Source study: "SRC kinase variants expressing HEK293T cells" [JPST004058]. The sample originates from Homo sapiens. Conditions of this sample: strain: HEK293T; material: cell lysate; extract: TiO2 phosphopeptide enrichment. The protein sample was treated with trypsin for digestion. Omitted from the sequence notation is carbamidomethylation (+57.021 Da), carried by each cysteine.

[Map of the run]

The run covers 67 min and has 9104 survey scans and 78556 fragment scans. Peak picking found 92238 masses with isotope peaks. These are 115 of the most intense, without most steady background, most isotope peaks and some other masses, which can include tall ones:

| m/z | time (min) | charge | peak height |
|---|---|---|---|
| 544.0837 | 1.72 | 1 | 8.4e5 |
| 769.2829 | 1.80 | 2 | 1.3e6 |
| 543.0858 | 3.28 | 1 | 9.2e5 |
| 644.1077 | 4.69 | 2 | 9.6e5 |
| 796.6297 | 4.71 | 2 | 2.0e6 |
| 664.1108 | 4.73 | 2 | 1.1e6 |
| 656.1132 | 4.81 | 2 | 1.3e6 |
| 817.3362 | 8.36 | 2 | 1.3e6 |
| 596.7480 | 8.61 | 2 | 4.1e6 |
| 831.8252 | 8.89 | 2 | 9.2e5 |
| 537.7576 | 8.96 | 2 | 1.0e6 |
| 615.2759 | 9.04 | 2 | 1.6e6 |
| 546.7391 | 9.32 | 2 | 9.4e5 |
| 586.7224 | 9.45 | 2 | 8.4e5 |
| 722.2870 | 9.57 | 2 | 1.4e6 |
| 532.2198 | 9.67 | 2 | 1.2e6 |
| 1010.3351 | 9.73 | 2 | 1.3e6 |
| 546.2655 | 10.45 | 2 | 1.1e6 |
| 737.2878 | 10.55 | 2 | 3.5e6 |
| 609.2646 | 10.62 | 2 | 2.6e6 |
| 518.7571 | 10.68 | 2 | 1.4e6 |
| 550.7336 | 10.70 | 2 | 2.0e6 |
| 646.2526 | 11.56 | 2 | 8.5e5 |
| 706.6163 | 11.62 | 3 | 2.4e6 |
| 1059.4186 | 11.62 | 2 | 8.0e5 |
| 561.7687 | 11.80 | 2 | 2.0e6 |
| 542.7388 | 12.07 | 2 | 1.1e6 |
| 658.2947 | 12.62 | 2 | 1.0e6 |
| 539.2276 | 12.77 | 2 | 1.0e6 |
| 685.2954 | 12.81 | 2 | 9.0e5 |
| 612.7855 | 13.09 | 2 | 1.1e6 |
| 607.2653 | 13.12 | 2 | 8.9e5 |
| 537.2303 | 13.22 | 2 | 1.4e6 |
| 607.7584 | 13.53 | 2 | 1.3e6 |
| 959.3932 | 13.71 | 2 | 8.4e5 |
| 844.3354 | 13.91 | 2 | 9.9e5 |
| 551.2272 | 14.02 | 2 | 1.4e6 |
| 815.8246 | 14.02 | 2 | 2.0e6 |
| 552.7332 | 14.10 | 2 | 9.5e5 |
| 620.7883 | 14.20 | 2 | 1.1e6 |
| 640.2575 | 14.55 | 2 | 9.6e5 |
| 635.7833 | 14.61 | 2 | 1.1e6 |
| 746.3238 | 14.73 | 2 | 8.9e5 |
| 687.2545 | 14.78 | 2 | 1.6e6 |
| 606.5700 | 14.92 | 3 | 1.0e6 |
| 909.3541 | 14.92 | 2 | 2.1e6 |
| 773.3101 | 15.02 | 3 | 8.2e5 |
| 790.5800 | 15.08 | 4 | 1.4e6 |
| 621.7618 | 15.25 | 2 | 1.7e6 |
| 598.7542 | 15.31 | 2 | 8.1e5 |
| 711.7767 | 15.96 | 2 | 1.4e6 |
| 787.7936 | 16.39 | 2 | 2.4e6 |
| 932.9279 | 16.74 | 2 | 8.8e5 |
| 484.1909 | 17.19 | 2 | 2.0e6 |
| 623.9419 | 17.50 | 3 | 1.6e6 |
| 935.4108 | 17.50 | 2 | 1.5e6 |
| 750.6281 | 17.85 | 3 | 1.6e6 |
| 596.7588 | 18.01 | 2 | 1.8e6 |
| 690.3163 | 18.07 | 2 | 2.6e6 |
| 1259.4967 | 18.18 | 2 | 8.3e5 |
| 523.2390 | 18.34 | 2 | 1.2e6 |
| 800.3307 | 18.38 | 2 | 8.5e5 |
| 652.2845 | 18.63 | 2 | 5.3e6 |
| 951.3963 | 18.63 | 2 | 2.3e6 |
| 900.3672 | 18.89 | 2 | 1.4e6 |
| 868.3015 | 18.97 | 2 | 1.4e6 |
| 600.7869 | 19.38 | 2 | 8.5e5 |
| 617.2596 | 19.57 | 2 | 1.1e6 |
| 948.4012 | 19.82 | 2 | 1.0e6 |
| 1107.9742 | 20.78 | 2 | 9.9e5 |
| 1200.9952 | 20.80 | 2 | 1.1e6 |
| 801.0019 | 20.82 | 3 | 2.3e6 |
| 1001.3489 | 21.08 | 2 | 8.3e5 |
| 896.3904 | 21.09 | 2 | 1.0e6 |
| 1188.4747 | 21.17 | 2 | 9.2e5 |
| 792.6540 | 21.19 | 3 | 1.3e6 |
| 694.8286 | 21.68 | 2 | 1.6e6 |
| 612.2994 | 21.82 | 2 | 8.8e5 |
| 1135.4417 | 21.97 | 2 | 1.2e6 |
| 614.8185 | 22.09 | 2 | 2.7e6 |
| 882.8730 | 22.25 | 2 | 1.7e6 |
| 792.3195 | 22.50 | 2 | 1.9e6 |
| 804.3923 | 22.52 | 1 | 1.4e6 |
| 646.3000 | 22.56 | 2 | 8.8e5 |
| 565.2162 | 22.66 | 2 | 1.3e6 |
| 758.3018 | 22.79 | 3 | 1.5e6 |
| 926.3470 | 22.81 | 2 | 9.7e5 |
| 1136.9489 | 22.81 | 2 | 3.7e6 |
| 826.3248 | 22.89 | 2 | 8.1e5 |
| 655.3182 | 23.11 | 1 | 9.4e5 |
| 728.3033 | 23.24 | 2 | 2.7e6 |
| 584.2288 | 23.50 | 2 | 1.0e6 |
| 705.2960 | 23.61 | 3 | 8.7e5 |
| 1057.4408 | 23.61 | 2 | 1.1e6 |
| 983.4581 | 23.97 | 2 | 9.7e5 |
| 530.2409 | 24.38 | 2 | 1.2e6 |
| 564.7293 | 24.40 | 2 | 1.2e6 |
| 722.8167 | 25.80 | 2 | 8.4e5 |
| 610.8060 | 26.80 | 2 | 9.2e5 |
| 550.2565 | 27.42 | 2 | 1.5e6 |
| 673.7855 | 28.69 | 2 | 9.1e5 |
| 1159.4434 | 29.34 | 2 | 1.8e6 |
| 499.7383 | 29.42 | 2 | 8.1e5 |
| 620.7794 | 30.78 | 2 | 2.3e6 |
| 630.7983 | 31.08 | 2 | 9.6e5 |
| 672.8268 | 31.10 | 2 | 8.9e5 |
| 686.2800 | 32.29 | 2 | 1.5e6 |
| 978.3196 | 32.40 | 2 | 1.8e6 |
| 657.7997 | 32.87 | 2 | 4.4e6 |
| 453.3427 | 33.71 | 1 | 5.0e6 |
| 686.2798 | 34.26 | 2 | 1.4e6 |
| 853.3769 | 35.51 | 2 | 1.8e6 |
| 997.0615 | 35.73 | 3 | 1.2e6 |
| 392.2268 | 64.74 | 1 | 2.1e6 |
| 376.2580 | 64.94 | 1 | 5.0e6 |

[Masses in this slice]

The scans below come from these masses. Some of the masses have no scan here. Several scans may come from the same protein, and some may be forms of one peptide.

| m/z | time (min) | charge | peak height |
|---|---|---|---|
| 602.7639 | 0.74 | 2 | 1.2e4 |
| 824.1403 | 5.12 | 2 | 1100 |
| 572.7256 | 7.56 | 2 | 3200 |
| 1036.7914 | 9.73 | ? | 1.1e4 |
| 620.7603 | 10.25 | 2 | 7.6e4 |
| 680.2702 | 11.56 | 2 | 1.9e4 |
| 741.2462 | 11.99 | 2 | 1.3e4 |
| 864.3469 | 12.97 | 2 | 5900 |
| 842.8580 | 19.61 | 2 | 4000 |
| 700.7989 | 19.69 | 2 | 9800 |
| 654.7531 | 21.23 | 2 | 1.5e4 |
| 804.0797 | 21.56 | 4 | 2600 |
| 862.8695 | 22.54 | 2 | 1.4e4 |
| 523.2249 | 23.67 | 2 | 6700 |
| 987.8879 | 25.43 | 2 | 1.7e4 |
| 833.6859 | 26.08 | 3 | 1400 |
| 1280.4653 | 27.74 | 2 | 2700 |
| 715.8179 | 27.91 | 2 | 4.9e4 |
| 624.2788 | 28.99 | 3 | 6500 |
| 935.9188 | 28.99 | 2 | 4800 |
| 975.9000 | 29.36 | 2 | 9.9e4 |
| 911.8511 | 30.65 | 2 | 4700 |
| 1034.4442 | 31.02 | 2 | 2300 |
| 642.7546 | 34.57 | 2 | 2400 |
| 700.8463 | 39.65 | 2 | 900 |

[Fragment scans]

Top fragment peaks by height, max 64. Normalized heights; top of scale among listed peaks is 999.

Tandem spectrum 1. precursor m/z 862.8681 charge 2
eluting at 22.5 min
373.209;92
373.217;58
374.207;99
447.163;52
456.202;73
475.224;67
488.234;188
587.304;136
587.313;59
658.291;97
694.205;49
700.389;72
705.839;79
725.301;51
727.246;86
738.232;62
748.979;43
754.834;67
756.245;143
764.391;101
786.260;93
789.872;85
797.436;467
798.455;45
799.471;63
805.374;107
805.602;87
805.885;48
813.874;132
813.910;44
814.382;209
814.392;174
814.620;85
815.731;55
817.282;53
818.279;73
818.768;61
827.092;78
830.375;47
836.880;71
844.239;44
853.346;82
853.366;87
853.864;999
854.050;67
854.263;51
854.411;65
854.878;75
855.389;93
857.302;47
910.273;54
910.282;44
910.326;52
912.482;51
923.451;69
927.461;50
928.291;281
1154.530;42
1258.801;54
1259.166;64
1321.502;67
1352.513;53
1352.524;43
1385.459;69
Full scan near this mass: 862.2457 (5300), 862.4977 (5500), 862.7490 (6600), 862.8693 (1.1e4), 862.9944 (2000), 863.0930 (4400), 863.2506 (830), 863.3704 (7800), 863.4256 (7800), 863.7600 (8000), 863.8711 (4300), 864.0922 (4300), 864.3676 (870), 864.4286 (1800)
Peak labels: 373.209 -> y3 +PEK | 488.234 -> y4 +D | 587.304 -> y5 +V | 700.389 -> y6 +I | 797.436 -> y7 +P | 912.482 -> y8 +D | 754.834 -> y13++ | 756.245 -> b6 | 928.291 -> b8 +GD | 1352.524 -> b12 | 725.301 -> b13++ +P | 705.839 -> y13-H3PO4++ | 456.202 -> b4-H2O | 738.232 -> b6-H2O | 910.282 -> b8-H2O | 813.874 -> prec-H3PO4++ | 853.864 -> prec-H2O++ | 814.382 -> prec-H3PO4++ isotope
Rank 1: ESEKS[Phospho]DGDPIVDPEK (0.90); alternatively ES[Phospho]EKSDGDPIVDPEK (0.05)
The fragments leave the site open.
Protein: SWI/SNF complex subunit SMARCC2 (SMARCC2, Q8TAQ2)

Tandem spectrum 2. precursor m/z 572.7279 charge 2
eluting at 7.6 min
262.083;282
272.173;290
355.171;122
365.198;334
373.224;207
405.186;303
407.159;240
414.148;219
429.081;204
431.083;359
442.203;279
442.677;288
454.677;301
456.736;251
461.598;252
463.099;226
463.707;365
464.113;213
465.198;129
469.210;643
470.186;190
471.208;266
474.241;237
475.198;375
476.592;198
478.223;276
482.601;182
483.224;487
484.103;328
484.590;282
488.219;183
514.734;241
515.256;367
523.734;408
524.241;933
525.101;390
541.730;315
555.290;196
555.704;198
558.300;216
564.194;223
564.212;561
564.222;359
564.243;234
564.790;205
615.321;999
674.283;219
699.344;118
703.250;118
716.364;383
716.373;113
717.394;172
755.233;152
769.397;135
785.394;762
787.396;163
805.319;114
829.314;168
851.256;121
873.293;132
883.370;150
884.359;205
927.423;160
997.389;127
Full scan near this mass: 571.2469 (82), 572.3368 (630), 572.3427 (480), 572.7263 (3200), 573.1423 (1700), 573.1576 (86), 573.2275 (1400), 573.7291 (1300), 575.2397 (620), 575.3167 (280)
Peak labels: 272.173 -> y2 +PR | 373.224 -> y3 +T | 558.300 -> y5 +GQ | 615.321 -> y6 +G | 716.364 -> y7 +T | 883.370 -> y8 +S[Phospho] | 262.083 -> b2 +M[Oxidation]N | 429.081 -> b3 +S[Phospho] | 873.293 -> b8 | 699.344 -> y7-NH3 | 785.394 -> y8-H3PO4 | 523.734 -> prec-H3PO4++ | 564.212 -> prec-NH3++
Rank 1: M[Oxidation]NS[Phospho]TGGQTPR (0.99)
Protein: Protein IWS1 homolog (IWS1, Q96ST2)

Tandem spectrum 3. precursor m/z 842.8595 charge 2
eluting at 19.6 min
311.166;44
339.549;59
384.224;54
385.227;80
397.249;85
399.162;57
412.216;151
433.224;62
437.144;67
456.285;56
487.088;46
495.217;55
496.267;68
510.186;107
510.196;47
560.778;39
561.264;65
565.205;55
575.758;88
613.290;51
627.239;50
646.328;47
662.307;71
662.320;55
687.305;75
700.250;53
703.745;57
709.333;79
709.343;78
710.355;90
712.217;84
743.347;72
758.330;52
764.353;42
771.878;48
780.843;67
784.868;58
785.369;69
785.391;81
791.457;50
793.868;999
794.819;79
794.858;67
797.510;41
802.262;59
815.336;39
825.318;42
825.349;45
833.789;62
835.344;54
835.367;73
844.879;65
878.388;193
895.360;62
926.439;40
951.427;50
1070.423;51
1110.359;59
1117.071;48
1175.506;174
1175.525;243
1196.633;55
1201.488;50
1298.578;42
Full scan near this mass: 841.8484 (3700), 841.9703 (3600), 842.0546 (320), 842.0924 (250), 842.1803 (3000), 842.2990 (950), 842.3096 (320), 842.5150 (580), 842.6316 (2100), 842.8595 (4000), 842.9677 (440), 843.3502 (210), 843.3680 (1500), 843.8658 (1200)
Peak labels: 561.264 -> y4 | 662.307 -> y5 +T | 878.388 -> y7 +SE | 1175.525 -> y10 +PEA | 510.196 -> b4 | 743.347 -> y13-H3PO4++ | 412.216 -> b4-H3PO4 | 793.868 -> prec-H3PO4++
Rank 1: TLS[Phospho]QPEASETEEQR (0.80); alternatively T[Phospho]LSQPEASETEEQR (0.05)
The fragments leave the site open.
Protein: Centrosomal protein of 72 kDa (CEP72, Q9P209)

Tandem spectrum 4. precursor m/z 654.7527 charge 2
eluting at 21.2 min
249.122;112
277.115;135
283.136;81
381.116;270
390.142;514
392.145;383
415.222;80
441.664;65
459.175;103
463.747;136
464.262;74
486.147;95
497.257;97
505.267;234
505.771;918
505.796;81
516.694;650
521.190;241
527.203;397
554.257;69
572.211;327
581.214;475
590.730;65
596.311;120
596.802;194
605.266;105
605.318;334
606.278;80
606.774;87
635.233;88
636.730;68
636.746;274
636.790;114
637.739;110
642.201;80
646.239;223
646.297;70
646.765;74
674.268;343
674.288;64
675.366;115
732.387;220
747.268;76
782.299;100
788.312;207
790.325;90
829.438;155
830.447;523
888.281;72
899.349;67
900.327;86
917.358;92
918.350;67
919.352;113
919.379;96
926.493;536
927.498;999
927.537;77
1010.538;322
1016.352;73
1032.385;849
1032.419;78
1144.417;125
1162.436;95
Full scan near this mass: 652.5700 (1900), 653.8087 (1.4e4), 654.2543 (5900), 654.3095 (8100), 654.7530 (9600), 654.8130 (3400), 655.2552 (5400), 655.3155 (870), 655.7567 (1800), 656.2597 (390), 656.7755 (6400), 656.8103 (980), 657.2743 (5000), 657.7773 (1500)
Peak labels: 390.142 -> y2 +Y[Phospho]K | 527.203 -> y3 +H | 674.268 -> y4 +F | 788.312 -> y5 +N | 917.358 -> y6 +E | 459.175 -> y6++ | 1032.385 -> y7 +D | 516.694 -> y7++ | 581.214 -> y8++ +E | 277.115 -> b2 +FE | 392.145 -> b3 +D | 521.190 -> b4 +E | 635.233 -> b5 +N | 782.299 -> b6 +F | 919.352 -> b7 +H | 899.349 -> y6-H2O | 900.327 -> y6-NH3 | 1144.417 -> y8-NH3 | 572.211 -> y8-H2O++ | 249.122 -> a2 | 646.239 -> prec-NH3++
Rank 1: FEDENFHY[Phospho]K (0.99)
Protein: Peptidyl-prolyl cis-trans isomerase D (PPID, Q08752)

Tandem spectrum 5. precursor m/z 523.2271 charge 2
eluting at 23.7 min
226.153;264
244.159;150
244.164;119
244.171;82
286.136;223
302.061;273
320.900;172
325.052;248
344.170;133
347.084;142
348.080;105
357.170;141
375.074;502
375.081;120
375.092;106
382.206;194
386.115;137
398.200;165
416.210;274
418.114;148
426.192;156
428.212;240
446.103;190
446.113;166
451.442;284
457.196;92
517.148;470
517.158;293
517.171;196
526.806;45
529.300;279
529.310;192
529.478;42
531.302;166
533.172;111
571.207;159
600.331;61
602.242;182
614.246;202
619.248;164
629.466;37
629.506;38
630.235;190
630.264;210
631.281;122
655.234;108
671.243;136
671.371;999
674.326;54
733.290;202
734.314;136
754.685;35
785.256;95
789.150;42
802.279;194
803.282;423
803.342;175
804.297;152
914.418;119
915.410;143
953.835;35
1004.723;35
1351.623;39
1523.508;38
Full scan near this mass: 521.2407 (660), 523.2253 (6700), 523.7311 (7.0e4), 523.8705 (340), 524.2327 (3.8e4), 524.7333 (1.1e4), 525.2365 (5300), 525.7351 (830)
Peak labels: 244.164 -> y2 +PK | 416.210 -> y4 +GD | 529.300 -> y5 +L | 600.331 -> y6 +A | 671.371 -> y7 +A | 375.081 -> b2 +MY[Phospho] | 446.113 -> b3 +A | 517.148 -> b4 +A | 630.235 -> b5 +L | 802.279 -> b7 +GD | 226.153 -> y2-H2O | 398.200 -> y4-H2O | 347.084 -> a2 | 418.114 -> a3 | 602.242 -> a5
Rank 1: MY[Phospho]AALGDPK (0.99)
Protein: DNA-dependent protein kinase catalytic subunit (PRKDC, P78527)

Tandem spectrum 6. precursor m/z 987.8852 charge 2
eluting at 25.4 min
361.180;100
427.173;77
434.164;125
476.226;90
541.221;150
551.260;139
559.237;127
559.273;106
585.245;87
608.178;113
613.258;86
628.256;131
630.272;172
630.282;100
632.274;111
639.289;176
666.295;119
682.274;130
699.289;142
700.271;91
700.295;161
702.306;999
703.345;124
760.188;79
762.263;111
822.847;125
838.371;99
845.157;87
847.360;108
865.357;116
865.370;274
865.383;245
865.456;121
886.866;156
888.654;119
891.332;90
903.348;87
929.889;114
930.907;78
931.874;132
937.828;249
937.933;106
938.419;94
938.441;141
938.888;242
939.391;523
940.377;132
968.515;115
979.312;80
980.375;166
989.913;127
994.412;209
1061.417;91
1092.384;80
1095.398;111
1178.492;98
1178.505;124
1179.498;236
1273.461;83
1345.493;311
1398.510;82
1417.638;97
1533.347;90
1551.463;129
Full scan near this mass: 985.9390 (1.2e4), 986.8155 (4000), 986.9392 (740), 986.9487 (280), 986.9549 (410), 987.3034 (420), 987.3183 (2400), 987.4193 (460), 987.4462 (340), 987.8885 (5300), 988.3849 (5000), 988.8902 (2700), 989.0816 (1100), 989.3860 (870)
Peak labels: 361.180 -> y3 +GER | 702.306 -> y6 +PEN[Deamidated] | 1345.493 -> y11 | 559.237 -> b5 | 630.272 -> b6 +A | 1273.461 -> b11 | 1398.510 -> y12-H2O | 541.221 -> b5-H2O | 699.289 -> b7-H2O | 700.271 -> b7-NH3 | 938.888 -> prec-H3PO4++ | 939.391 -> prec-H3PO4++ isotope
Rank 1: DSENLASPSEY[Phospho]PEN[Deamidated]GER (0.60)
Protein: Nuclear pore complex protein Nup98-Nup96 (NUP98, P52948), if the peptide is right

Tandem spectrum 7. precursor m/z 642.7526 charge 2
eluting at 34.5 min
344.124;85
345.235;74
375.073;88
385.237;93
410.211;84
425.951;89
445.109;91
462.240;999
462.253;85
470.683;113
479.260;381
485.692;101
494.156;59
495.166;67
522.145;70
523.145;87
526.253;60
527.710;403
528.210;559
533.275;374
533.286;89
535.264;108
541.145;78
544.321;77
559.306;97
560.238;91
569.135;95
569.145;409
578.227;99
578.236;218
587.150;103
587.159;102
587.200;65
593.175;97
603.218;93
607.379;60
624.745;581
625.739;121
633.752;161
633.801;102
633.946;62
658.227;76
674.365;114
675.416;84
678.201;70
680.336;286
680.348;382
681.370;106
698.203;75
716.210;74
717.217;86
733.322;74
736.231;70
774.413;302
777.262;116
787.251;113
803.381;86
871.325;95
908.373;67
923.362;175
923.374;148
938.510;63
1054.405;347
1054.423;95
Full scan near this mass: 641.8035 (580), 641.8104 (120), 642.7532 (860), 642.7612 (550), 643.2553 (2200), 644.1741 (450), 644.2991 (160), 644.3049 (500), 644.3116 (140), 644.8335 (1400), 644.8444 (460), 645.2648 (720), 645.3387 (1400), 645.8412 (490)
Peak labels: 462.240 -> y4 | 533.275 -> y5 +A | 680.348 -> y6 +F | 923.374 -> y7 +Y[Phospho] | 1054.405 -> y8 +M | 527.710 -> y8++ | 578.236 -> y9++ +T | 344.124 -> b3-H2O | 587.159 -> b4-H2O | 633.752 -> prec-H2O++ | 522.145 -> internal-MY[Phospho]F
Rank 1: ETMY[Phospho]FAPSMK (0.99)
Protein: H/ACA ribonucleoprotein complex non-core subunit NAF1 (NAF1, Q96HR8)

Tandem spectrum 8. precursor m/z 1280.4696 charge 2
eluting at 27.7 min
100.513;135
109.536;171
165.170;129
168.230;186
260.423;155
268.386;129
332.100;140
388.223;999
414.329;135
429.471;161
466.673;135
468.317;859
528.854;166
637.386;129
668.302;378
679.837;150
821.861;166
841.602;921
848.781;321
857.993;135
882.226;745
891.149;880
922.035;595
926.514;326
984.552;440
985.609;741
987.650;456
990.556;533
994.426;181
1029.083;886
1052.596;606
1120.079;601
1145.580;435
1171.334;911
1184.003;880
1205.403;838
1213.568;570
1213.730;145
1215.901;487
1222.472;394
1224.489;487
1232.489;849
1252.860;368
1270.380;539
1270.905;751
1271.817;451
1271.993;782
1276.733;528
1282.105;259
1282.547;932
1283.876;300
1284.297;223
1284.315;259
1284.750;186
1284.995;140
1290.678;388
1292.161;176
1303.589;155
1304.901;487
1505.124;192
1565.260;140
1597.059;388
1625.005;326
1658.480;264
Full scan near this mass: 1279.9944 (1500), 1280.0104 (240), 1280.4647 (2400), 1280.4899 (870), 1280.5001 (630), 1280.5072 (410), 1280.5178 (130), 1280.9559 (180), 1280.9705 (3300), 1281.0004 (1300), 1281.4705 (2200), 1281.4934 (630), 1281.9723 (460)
Peak labels: 1222.472 -> y23++
Rank 1: DSGSDGEDDVNEQHS[Phospho]GSDTGSVER with an M+1 precursor (0.25); alternatively DSGSDGEDDVNEQHSGS[Phospho]DTGSVER with an M+1 precursor (0.05)
The fragments leave the site open.
Protein: Protein IWS1 homolog (IWS1, Q96ST2), if the peptide is right

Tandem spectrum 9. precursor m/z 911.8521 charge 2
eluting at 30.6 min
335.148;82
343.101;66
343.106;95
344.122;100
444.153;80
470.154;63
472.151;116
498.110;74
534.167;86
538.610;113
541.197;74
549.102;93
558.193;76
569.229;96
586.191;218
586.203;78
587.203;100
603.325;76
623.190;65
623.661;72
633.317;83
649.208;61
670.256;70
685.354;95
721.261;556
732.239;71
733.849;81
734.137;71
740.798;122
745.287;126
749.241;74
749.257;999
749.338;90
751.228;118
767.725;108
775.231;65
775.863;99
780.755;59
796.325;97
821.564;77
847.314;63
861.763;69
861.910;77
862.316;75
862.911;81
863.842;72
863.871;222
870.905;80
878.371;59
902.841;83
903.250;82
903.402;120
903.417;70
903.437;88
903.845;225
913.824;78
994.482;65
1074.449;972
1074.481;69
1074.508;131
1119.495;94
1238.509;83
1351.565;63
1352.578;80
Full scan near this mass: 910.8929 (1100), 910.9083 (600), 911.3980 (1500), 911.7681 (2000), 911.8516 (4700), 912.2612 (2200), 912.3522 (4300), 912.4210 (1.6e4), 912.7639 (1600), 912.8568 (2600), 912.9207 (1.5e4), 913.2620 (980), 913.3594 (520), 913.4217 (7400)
Peak labels: 633.317 -> y5 | 1074.449 -> y8 +PTY[Phospho] | 1351.565 -> y10 +NY | 740.798 -> y11++ +E | 862.316 -> y12++ +Y[Phospho] | 343.106 -> b2 +VY[Phospho] | 472.151 -> b3 +E | 586.191 -> b4 +N | 749.257 -> b5 +Y | 732.239 -> b5-NH3 | 444.153 -> a3 | 558.193 -> a4 | 721.261 -> a5 | 902.841 -> prec-H2O++ | 1352.578 -> y10 isotope
Rank 1: VY[Phospho]ENYPTY[Phospho]DLTER (0.95)
Protein: Protein DEK (DEK, P35659)

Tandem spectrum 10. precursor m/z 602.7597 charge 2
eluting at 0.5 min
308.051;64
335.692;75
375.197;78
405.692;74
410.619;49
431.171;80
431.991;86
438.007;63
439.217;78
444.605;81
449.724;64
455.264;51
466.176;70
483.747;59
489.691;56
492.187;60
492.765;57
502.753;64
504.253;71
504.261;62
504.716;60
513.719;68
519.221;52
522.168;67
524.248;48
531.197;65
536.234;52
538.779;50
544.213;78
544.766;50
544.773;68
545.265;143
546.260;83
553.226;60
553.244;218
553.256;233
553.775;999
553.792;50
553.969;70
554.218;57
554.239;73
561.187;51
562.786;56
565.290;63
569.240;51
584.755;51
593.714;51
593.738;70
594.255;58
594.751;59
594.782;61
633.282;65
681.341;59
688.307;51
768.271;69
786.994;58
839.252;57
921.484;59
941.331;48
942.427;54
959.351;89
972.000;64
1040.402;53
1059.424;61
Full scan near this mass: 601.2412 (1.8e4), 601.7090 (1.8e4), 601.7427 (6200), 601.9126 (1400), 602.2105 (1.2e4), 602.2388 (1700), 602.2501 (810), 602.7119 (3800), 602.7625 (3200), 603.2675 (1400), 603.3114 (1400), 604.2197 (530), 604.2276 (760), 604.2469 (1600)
Peak labels: 681.341 -> y7 | 959.351 -> b9 | 768.271 -> b7-NH3 | 941.331 -> b9-H2O | 1040.402 -> b10-H2O | 553.775 -> prec-H3PO4++ | 594.255 -> prec-NH3++
Rank 1: RES[Phospho]ASSSSSVK (0.40); alternatively RESAS[Phospho]SSSSVK (0.05)
The fragments leave the site open.
Protein: DNA methyltransferase 1-associated protein 1 (DMAP1, Q9NPF5), if the peptide is right

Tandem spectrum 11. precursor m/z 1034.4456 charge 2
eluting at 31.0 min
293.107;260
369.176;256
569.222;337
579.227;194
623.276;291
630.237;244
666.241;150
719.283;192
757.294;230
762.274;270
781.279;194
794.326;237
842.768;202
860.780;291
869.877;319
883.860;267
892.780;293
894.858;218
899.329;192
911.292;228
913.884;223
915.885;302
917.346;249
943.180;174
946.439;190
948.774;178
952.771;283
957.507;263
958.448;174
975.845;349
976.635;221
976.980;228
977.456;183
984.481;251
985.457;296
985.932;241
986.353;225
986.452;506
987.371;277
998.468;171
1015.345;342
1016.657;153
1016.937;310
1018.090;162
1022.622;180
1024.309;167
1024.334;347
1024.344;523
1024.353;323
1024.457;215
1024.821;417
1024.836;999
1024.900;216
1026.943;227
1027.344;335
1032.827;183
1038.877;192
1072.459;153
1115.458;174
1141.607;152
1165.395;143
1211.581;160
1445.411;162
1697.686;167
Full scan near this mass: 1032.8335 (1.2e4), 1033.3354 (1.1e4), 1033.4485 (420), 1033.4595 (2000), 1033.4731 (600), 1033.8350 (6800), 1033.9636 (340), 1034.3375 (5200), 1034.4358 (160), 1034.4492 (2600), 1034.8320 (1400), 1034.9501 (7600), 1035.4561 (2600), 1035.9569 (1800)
Peak labels: 957.507 -> y8 | 1024.353 -> b9 | 369.176 -> b4-H3PO4 | 762.274 -> b7-H2O | 985.457 -> prec-H3PO4++
Rank 1: ELGS[Phospho]PTDEDSGQDQQLLR (0.45); alternatively ELGSPTDEDS[Phospho]GQDQQLLR (0.10)
The fragments leave the site open.
Protein: Peroxisome proliferator-activated receptor gamma coactivator 1-beta (PPARGC1B, Q86YN6), if the peptide is right

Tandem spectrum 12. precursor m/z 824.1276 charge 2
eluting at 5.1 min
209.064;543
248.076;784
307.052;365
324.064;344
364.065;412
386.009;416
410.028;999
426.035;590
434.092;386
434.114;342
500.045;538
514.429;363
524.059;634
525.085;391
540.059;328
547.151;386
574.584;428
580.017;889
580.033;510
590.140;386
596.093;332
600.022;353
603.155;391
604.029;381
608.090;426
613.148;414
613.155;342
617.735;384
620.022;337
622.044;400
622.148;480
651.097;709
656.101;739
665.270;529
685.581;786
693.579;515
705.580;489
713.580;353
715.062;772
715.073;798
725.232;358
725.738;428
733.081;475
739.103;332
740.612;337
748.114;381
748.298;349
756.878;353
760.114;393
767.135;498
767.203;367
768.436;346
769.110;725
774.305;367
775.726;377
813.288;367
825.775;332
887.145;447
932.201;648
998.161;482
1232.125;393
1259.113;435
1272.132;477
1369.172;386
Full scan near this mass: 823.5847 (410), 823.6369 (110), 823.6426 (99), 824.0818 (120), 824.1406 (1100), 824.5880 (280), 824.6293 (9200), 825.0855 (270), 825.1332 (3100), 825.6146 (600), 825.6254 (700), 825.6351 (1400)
Peak labels: no ion series assigned
Rank 1: unassigned

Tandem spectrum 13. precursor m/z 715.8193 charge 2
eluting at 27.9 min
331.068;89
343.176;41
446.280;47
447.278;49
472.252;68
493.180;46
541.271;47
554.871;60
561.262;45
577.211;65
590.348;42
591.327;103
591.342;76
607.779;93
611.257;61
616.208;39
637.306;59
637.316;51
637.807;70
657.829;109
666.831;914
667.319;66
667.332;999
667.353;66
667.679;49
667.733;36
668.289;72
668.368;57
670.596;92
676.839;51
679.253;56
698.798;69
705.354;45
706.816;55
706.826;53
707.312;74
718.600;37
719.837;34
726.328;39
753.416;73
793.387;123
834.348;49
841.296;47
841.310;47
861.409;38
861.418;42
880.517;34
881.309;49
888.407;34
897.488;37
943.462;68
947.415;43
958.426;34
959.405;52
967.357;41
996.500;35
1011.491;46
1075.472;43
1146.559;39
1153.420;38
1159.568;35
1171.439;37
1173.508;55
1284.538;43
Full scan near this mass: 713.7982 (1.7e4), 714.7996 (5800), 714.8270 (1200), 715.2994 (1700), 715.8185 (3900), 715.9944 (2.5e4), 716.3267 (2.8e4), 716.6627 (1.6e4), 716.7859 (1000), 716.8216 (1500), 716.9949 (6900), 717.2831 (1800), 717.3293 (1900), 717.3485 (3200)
Peak labels: 446.280 -> y3 +WLK | 705.354 -> y6 +DGS | 959.405 -> y8 +S[Phospho]S | 607.779 -> y10++ +RV | 472.252 -> b4 | 841.310 -> b7 +S[Phospho]SD | 493.180 -> b9++ +GS | 1171.439 -> b10 +W | 1284.538 -> b11 +L | 861.409 -> y8-H3PO4 | 541.271 -> b5-H3PO4 | 881.309 -> b8-NH3 | 967.357 -> b9-H2O | 1153.420 -> b10-H2O | 577.211 -> b10-H2O++ | 666.831 -> prec-H3PO4++ | 706.816 -> prec-H2O++ | 707.312 -> prec-NH3++ | 667.332 -> prec-H3PO4++ isotope
Rank 1: SERVS[Phospho]SDGSWLK (0.70); alternatively SERVSS[Phospho]DGSWLK (0.25)
The fragments leave the site open.
Protein: Ras GTPase-activating-like protein IQGAP2 (IQGAP2, Q13576)

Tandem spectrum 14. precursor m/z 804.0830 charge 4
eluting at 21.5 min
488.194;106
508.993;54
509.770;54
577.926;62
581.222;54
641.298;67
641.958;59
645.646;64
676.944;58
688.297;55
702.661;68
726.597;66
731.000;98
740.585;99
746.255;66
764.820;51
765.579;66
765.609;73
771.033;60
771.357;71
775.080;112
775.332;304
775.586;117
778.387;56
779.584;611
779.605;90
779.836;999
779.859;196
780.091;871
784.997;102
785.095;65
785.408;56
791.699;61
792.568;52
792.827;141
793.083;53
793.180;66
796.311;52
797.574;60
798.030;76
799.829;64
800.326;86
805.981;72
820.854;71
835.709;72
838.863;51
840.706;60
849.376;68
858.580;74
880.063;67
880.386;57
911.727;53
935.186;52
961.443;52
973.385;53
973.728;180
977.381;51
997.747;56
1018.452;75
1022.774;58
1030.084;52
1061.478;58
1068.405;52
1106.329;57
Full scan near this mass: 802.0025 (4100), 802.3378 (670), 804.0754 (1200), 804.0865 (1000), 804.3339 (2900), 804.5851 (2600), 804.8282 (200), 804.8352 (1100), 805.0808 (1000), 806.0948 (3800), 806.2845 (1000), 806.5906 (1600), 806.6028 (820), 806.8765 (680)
Peak labels: no ion series assigned
Rank 1: no reliable match

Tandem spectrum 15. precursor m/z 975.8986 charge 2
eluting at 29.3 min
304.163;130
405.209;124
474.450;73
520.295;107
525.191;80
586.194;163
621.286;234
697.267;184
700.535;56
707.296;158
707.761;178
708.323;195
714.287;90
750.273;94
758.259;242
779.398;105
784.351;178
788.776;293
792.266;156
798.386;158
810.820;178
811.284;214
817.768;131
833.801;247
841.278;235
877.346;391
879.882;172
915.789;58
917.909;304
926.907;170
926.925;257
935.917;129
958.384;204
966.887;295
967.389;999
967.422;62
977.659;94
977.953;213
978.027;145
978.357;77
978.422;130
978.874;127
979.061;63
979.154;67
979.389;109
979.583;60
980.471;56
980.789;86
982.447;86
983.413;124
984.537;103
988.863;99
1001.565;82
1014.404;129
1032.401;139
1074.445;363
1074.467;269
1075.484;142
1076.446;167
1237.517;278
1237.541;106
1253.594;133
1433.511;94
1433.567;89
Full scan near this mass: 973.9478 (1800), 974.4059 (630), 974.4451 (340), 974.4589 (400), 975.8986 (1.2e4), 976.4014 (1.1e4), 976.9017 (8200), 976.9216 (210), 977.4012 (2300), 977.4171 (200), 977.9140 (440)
Against scan 9, this peptide measures about 128.09 Da heavier. The peaks in common include that scan's y8. Moved by the same mass: scan 9's b4 to 714.287 (b5 here), b5 to 877.346 (b6 here).
Peak labels: 304.163 -> y2 +ER | 405.209 -> y3 +T | 1074.445 -> y8 | 1237.517 -> y9 +Y | 714.287 -> b5 | 877.346 -> b6 +Y | 1433.511 -> b10 | 697.267 -> b5-NH3 | 926.907 -> prec-H3PO4++ | 966.887 -> prec-H2O++ | 967.389 -> prec-NH3++ | 586.194 -> internal-VY[Phospho]EN
Rank 1: KVY[Phospho]ENYPTY[Phospho]DLTER (0.85)
Protein: Protein DEK (DEK, P35659)

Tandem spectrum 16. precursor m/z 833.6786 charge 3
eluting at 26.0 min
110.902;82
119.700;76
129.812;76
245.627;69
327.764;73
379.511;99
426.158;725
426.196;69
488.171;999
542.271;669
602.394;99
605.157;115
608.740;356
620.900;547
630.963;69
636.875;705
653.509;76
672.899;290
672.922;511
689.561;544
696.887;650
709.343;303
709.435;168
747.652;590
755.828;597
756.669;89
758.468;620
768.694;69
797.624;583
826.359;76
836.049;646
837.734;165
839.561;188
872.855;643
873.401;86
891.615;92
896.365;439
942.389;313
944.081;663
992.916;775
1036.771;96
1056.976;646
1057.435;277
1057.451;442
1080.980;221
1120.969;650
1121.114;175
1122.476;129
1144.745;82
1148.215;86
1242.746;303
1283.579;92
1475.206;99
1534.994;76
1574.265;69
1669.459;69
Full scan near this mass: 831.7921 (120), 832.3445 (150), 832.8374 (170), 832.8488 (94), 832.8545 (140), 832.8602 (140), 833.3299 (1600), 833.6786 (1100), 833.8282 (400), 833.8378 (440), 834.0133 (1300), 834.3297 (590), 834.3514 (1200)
Peak labels: 709.343 -> y6 | 942.389 -> y14++ | 1120.969 -> y19++ | 747.652 -> y19+++ | 992.916 -> b17++ | 426.158 -> b5-H2O
Rank 1: EEGAGATEPEYY[Phospho]HYIPPAHCK (0.25); alternatively EEGAGATEPEY[Phospho]YHYIPPAHCK (0.20); alternatively EEGAGATEPEYYHY[Phospho]IPPAHCK (0.15)
The fragments leave the site open.
Protein: G patch domain-containing protein 8 (GPATCH8, Q9UKJ3), if the peptide is right

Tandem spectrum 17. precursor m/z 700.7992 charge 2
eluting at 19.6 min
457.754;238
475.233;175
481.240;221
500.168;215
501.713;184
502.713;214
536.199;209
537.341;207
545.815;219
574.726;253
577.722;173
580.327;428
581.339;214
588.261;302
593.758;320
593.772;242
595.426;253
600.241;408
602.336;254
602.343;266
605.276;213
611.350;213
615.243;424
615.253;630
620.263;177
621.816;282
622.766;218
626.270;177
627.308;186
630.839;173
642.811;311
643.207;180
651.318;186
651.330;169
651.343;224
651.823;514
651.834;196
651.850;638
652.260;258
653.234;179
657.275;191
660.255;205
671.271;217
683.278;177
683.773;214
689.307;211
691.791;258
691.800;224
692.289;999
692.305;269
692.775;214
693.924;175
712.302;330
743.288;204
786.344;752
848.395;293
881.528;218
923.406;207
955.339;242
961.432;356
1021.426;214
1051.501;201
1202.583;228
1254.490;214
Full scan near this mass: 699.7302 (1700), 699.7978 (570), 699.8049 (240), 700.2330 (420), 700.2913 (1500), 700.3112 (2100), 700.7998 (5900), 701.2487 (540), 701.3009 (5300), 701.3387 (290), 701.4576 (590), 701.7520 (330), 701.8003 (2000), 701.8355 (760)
Peak labels: 786.344 -> y6 | 923.406 -> y7 +H | 615.253 -> b5 | 712.302 -> b6 +P | 955.339 -> b7 +Y[Phospho] | 1254.490 -> b10 +PTT | 691.791 -> prec-H2O++ | 692.289 -> prec-NH3++
Rank 1: NTFDHPY[Phospho]PTTK (0.98)
Protein: DDB1- and CUL4-associated factor 7 (DCAF7, P61962)

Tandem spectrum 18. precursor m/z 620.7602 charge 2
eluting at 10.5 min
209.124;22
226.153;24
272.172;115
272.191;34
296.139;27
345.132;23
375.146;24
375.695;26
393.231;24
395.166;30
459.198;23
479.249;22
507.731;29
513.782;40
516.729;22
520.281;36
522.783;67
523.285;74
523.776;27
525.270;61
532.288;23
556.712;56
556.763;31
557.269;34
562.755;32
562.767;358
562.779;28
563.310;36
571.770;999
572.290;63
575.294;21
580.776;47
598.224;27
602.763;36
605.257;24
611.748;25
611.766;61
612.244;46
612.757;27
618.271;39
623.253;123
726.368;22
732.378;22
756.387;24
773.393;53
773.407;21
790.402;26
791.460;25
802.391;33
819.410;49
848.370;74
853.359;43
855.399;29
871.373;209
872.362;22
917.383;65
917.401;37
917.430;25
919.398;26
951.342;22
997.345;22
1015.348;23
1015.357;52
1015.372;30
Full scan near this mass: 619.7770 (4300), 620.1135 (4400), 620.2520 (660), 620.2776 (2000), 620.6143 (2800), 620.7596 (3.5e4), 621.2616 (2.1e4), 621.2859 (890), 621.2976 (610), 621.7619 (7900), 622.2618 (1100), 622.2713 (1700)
Peak labels: 272.172 -> y2 +PR | 623.253 -> y5 +PSS[Phospho] | 848.370 -> y7 +PQ | 1015.372 -> y8 +S[Phospho] | 556.712 -> y9++ +P | 226.153 -> b2 +KP | 618.271 -> b5 +S[Phospho]PQ | 525.270 -> y5-H3PO4 | 375.695 -> y7-H3PO4++ | 917.383 -> y8-H3PO4 | 997.345 -> y8-H2O | 459.198 -> y8-H3PO4++ | 507.731 -> y9-H3PO4++ | 375.146 -> b3-H2O | 520.281 -> b5-H3PO4 | 871.373 -> b8-H3PO4 | 951.342 -> b8-H2O | 571.770 -> prec-H3PO4++ | 611.748 -> prec-H2O++ | 612.244 -> prec-NH3++
Rank 1: KPS[Phospho]PQPSS[Phospho]PR (0.90); alternatively KPS[Phospho]PQPS[Phospho]SPR (0.05)
The fragments leave the site open.
Protein: Cyclin-K (CCNK, O75909)

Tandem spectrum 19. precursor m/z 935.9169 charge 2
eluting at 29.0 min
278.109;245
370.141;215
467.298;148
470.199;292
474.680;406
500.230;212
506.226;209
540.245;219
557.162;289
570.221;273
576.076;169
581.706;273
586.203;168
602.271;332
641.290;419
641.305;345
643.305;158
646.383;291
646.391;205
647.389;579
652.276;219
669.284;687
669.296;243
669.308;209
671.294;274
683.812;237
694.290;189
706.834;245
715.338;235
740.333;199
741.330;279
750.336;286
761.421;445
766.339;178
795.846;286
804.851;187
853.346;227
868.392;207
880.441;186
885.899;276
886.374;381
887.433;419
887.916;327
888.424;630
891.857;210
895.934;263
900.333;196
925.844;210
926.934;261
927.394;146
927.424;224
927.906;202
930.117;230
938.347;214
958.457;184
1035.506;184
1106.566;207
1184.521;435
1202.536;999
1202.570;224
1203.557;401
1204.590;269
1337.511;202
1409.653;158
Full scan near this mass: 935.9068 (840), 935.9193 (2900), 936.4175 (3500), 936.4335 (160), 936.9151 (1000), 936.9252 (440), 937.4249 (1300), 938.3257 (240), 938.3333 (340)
Peak labels: 646.391 -> y5 | 761.421 -> y6 +D | 1202.536 -> y9 +PTY[Phospho] | 740.333 -> y11++ +NY | 804.851 -> y12++ +E | 886.374 -> y13++ +Y | 506.226 -> b4 | 669.284 -> b5 +Y | 766.339 -> b6 +P | 1184.521 -> y9-H2O | 795.846 -> y12-H2O++ | 641.290 -> a5 | 927.394 -> prec-NH3++ | 557.162 -> internal-PTY[Phospho]D | 570.221 -> internal-YENY
Rank 1: VYENYPTY[Phospho]DLTERK (0.95)
Protein: Protein DEK (DEK, P35659)

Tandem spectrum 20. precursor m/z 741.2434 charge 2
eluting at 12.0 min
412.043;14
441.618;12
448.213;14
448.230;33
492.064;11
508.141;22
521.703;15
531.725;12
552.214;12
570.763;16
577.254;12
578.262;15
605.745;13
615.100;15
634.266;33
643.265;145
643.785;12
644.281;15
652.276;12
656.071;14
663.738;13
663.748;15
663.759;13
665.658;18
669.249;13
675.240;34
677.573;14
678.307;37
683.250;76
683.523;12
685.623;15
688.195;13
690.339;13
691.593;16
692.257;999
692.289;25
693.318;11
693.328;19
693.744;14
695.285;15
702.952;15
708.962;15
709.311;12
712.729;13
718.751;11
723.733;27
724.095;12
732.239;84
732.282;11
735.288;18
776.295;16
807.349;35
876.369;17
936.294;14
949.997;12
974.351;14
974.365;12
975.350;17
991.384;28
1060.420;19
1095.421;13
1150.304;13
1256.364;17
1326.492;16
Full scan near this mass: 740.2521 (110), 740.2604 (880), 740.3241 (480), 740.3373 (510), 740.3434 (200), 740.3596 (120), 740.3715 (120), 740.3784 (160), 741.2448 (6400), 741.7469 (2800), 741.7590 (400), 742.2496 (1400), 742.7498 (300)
Peak labels: 448.213 -> y4 | 577.254 -> y5 +E | 678.307 -> y6 +T | 807.349 -> y7 +E | 974.351 -> y8 +S[Phospho] | 1256.364 -> y10 +S[Phospho]D | 712.729 -> y12++ +PA | 508.141 -> b5 | 876.369 -> y8-H3PO4 | 991.384 -> y9-H3PO4 | 1326.492 -> y12-H3PO4 | 663.748 -> y12-H3PO4++ | 936.294 -> b9-H3PO4 | 692.257 -> prec-H3PO4++ | 732.239 -> prec-H2O++ | 975.350 -> y8 isotope
Rank 1: GPAS[Phospho]DS[Phospho]ETEDASR (0.99)
Protein: Protein IWS1 homolog (IWS1, Q96ST2)

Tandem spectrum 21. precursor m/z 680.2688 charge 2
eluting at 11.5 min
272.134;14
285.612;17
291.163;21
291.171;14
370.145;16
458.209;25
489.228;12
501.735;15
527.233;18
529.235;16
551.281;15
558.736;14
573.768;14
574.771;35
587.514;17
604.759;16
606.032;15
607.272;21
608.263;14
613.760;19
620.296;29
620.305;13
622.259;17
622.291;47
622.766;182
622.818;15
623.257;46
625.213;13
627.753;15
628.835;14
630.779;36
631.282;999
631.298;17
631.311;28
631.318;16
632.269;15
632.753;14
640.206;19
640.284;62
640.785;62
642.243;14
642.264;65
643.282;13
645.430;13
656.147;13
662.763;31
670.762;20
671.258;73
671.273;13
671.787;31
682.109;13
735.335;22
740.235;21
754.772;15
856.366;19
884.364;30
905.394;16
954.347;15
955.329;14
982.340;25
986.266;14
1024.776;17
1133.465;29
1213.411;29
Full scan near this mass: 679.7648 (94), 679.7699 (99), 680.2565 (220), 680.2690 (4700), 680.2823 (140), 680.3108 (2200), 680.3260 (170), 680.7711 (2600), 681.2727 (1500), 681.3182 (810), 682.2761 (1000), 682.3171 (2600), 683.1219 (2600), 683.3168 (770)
Peak labels: 291.163 -> y3 +SGK | 620.296 -> y6 +NQS | 735.335 -> y7 +D | 622.766 -> y10++ +RWS[Phospho] | 272.134 -> b2 +DR | 458.209 -> b3 +W | 625.213 -> b4 +S[Phospho] | 740.235 -> b5 +D | 982.340 -> b7 +NQ | 1213.411 -> b10 +SSG | 489.228 -> y5-NH3 | 573.768 -> y10-H3PO4++ | 613.760 -> y10-H2O++ | 527.233 -> b4-H3PO4 | 642.264 -> b5-H3PO4 | 884.364 -> b7-H3PO4 | 954.347 -> a7 | 631.282 -> prec-H3PO4++ | 671.258 -> prec-H2O++
Rank 1: DRWS[Phospho]DNQSSGK (0.99)
Protein: Ribonuclease 3 (DROSHA, Q9NRR4)

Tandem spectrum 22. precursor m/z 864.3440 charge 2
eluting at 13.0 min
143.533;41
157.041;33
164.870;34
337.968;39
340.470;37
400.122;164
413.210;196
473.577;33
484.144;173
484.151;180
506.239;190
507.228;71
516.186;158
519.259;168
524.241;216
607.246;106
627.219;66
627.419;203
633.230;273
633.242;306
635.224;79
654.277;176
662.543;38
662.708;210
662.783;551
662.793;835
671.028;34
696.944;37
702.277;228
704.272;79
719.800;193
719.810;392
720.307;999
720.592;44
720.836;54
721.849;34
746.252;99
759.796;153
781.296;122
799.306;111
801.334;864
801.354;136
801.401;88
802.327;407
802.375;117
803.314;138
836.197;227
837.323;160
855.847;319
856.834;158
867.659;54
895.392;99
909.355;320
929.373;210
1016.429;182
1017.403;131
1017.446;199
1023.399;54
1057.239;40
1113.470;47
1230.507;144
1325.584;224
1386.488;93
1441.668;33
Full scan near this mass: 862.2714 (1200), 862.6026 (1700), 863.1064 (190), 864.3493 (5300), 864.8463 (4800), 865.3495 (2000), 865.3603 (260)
Peak labels: 633.242 -> y4 | 704.272 -> y5 +A | 801.334 -> y6 +P | 929.373 -> y7 +Q | 1016.429 -> y8 +S | 662.783 -> y11++ +PPN | 719.810 -> y12++ +N | 799.306 -> b7 | 654.277 -> y11-NH3++ | 484.151 -> b4-NH3 | 781.296 -> b7-H2O | 909.355 -> b8-H2O | 855.847 -> prec-NH3++ | 627.219 -> internal-PASY[Phospho]Q
Rank 1: ECNPPNSQPASY[Phospho]QR (0.99)
Protein: Peptidyl-prolyl cis-trans isomerase G (PPIG, Q13427)

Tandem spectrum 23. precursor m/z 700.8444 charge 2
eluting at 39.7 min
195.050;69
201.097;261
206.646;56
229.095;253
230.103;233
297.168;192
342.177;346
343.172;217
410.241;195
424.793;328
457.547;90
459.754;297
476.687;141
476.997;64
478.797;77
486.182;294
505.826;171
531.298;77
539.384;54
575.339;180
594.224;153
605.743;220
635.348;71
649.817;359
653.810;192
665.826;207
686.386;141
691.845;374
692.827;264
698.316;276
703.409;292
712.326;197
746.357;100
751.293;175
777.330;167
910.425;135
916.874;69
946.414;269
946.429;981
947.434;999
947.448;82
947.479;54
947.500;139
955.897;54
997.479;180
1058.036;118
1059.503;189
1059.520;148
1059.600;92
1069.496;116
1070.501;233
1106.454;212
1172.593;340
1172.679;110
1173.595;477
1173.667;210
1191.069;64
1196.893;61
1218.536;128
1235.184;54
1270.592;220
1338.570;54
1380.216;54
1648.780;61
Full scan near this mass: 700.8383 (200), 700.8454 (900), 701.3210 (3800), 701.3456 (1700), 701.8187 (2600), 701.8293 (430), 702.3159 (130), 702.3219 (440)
Peak labels: 575.339 -> y5 | 703.409 -> y6 +Q | 946.429 -> y7 +Y[Phospho] | 1059.520 -> y8 +I | 1172.593 -> y9 +L | 229.095 -> b2 +NN | 342.177 -> b3 +L | 201.097 -> a2 | 691.845 -> prec-H2O++ | 947.434 -> y7 isotope | 1173.595 -> y9 isotope
Rank 1: NNLIY[Phospho]QVDTLK (0.99)
Protein: Leucine-rich repeat flightless-interacting protein 2 (LRRFIP2, Q9Y608)

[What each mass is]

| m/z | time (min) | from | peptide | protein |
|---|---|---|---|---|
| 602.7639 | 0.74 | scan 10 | RES[Phospho]ASSSSSVK (only a guess) | DMAP1, if the peptide is right |
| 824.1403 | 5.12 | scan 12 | unknown | - |
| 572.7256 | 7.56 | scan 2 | M[Oxidation]NS[Phospho]TGGQTPR | IWS1 |
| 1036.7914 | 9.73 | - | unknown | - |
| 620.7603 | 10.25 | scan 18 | KPS[Phospho]PQPSS[Phospho]PR (site uncertain) | CCNK |
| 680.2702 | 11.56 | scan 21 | DRWS[Phospho]DNQSSGK | DROSHA |
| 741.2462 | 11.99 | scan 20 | GPAS[Phospho]DS[Phospho]ETEDASR | IWS1 |
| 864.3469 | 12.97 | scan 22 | ECNPPNSQPASY[Phospho]QR | PPIG |
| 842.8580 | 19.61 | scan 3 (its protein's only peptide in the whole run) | TLS[Phospho]QPEASETEEQR (site uncertain) | CEP72 (rests on one peptide) |
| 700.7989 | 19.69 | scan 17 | NTFDHPY[Phospho]PTTK | DCAF7 |
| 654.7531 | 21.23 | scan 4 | FEDENFHY[Phospho]K | PPID |
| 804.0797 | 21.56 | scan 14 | unknown | - |
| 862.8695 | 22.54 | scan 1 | ESEKS[Phospho]DGDPIVDPEK (site uncertain) | SMARCC2 |
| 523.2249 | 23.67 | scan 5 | MY[Phospho]AALGDPK | PRKDC |
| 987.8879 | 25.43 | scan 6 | DSENLASPSEY[Phospho]PEN[Deamidated]GER (uncertain) | NUP98, if the peptide is right |
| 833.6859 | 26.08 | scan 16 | EEGAGATEPEYY[Phospho]HYIPPAHCK (only a guess) | GPATCH8, if the peptide is right |
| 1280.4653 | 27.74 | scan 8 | DSGSDGEDDVNEQHS[Phospho]GSDTGSVER with an M+1 precursor (only a guess) | IWS1, if the peptide is right |
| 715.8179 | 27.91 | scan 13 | SERVS[Phospho]SDGSWLK (site uncertain) | IQGAP2 |
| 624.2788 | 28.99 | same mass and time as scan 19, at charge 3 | VYENYPTY[Phospho]DLTERK | DEK |
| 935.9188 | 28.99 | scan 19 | VYENYPTY[Phospho]DLTERK | DEK |
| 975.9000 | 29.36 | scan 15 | KVY[Phospho]ENYPTY[Phospho]DLTER | DEK |
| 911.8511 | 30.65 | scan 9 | VY[Phospho]ENYPTY[Phospho]DLTER | DEK |
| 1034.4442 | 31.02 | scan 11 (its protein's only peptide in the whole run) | ELGS[Phospho]PTDEDSGQDQQLLR (only a guess) | PPARGC1B, if the peptide is right (rests on one peptide) |
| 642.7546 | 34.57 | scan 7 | ETMY[Phospho]FAPSMK | NAF1 |
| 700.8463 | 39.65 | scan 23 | NNLIY[Phospho]QVDTLK | LRRFIP2 |

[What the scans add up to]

- Scans 2 and 20: 2 peptides of Protein IWS1 homolog (IWS1, Q96ST2). These scans cover residues 310-322 and 718-727 of its 819 residues. Scan 8 may belong here too.
- Scans 9, 15 and 19: 3 peptides of Protein DEK (DEK, P35659). These scans cover residues 349-363 of its 375 residues.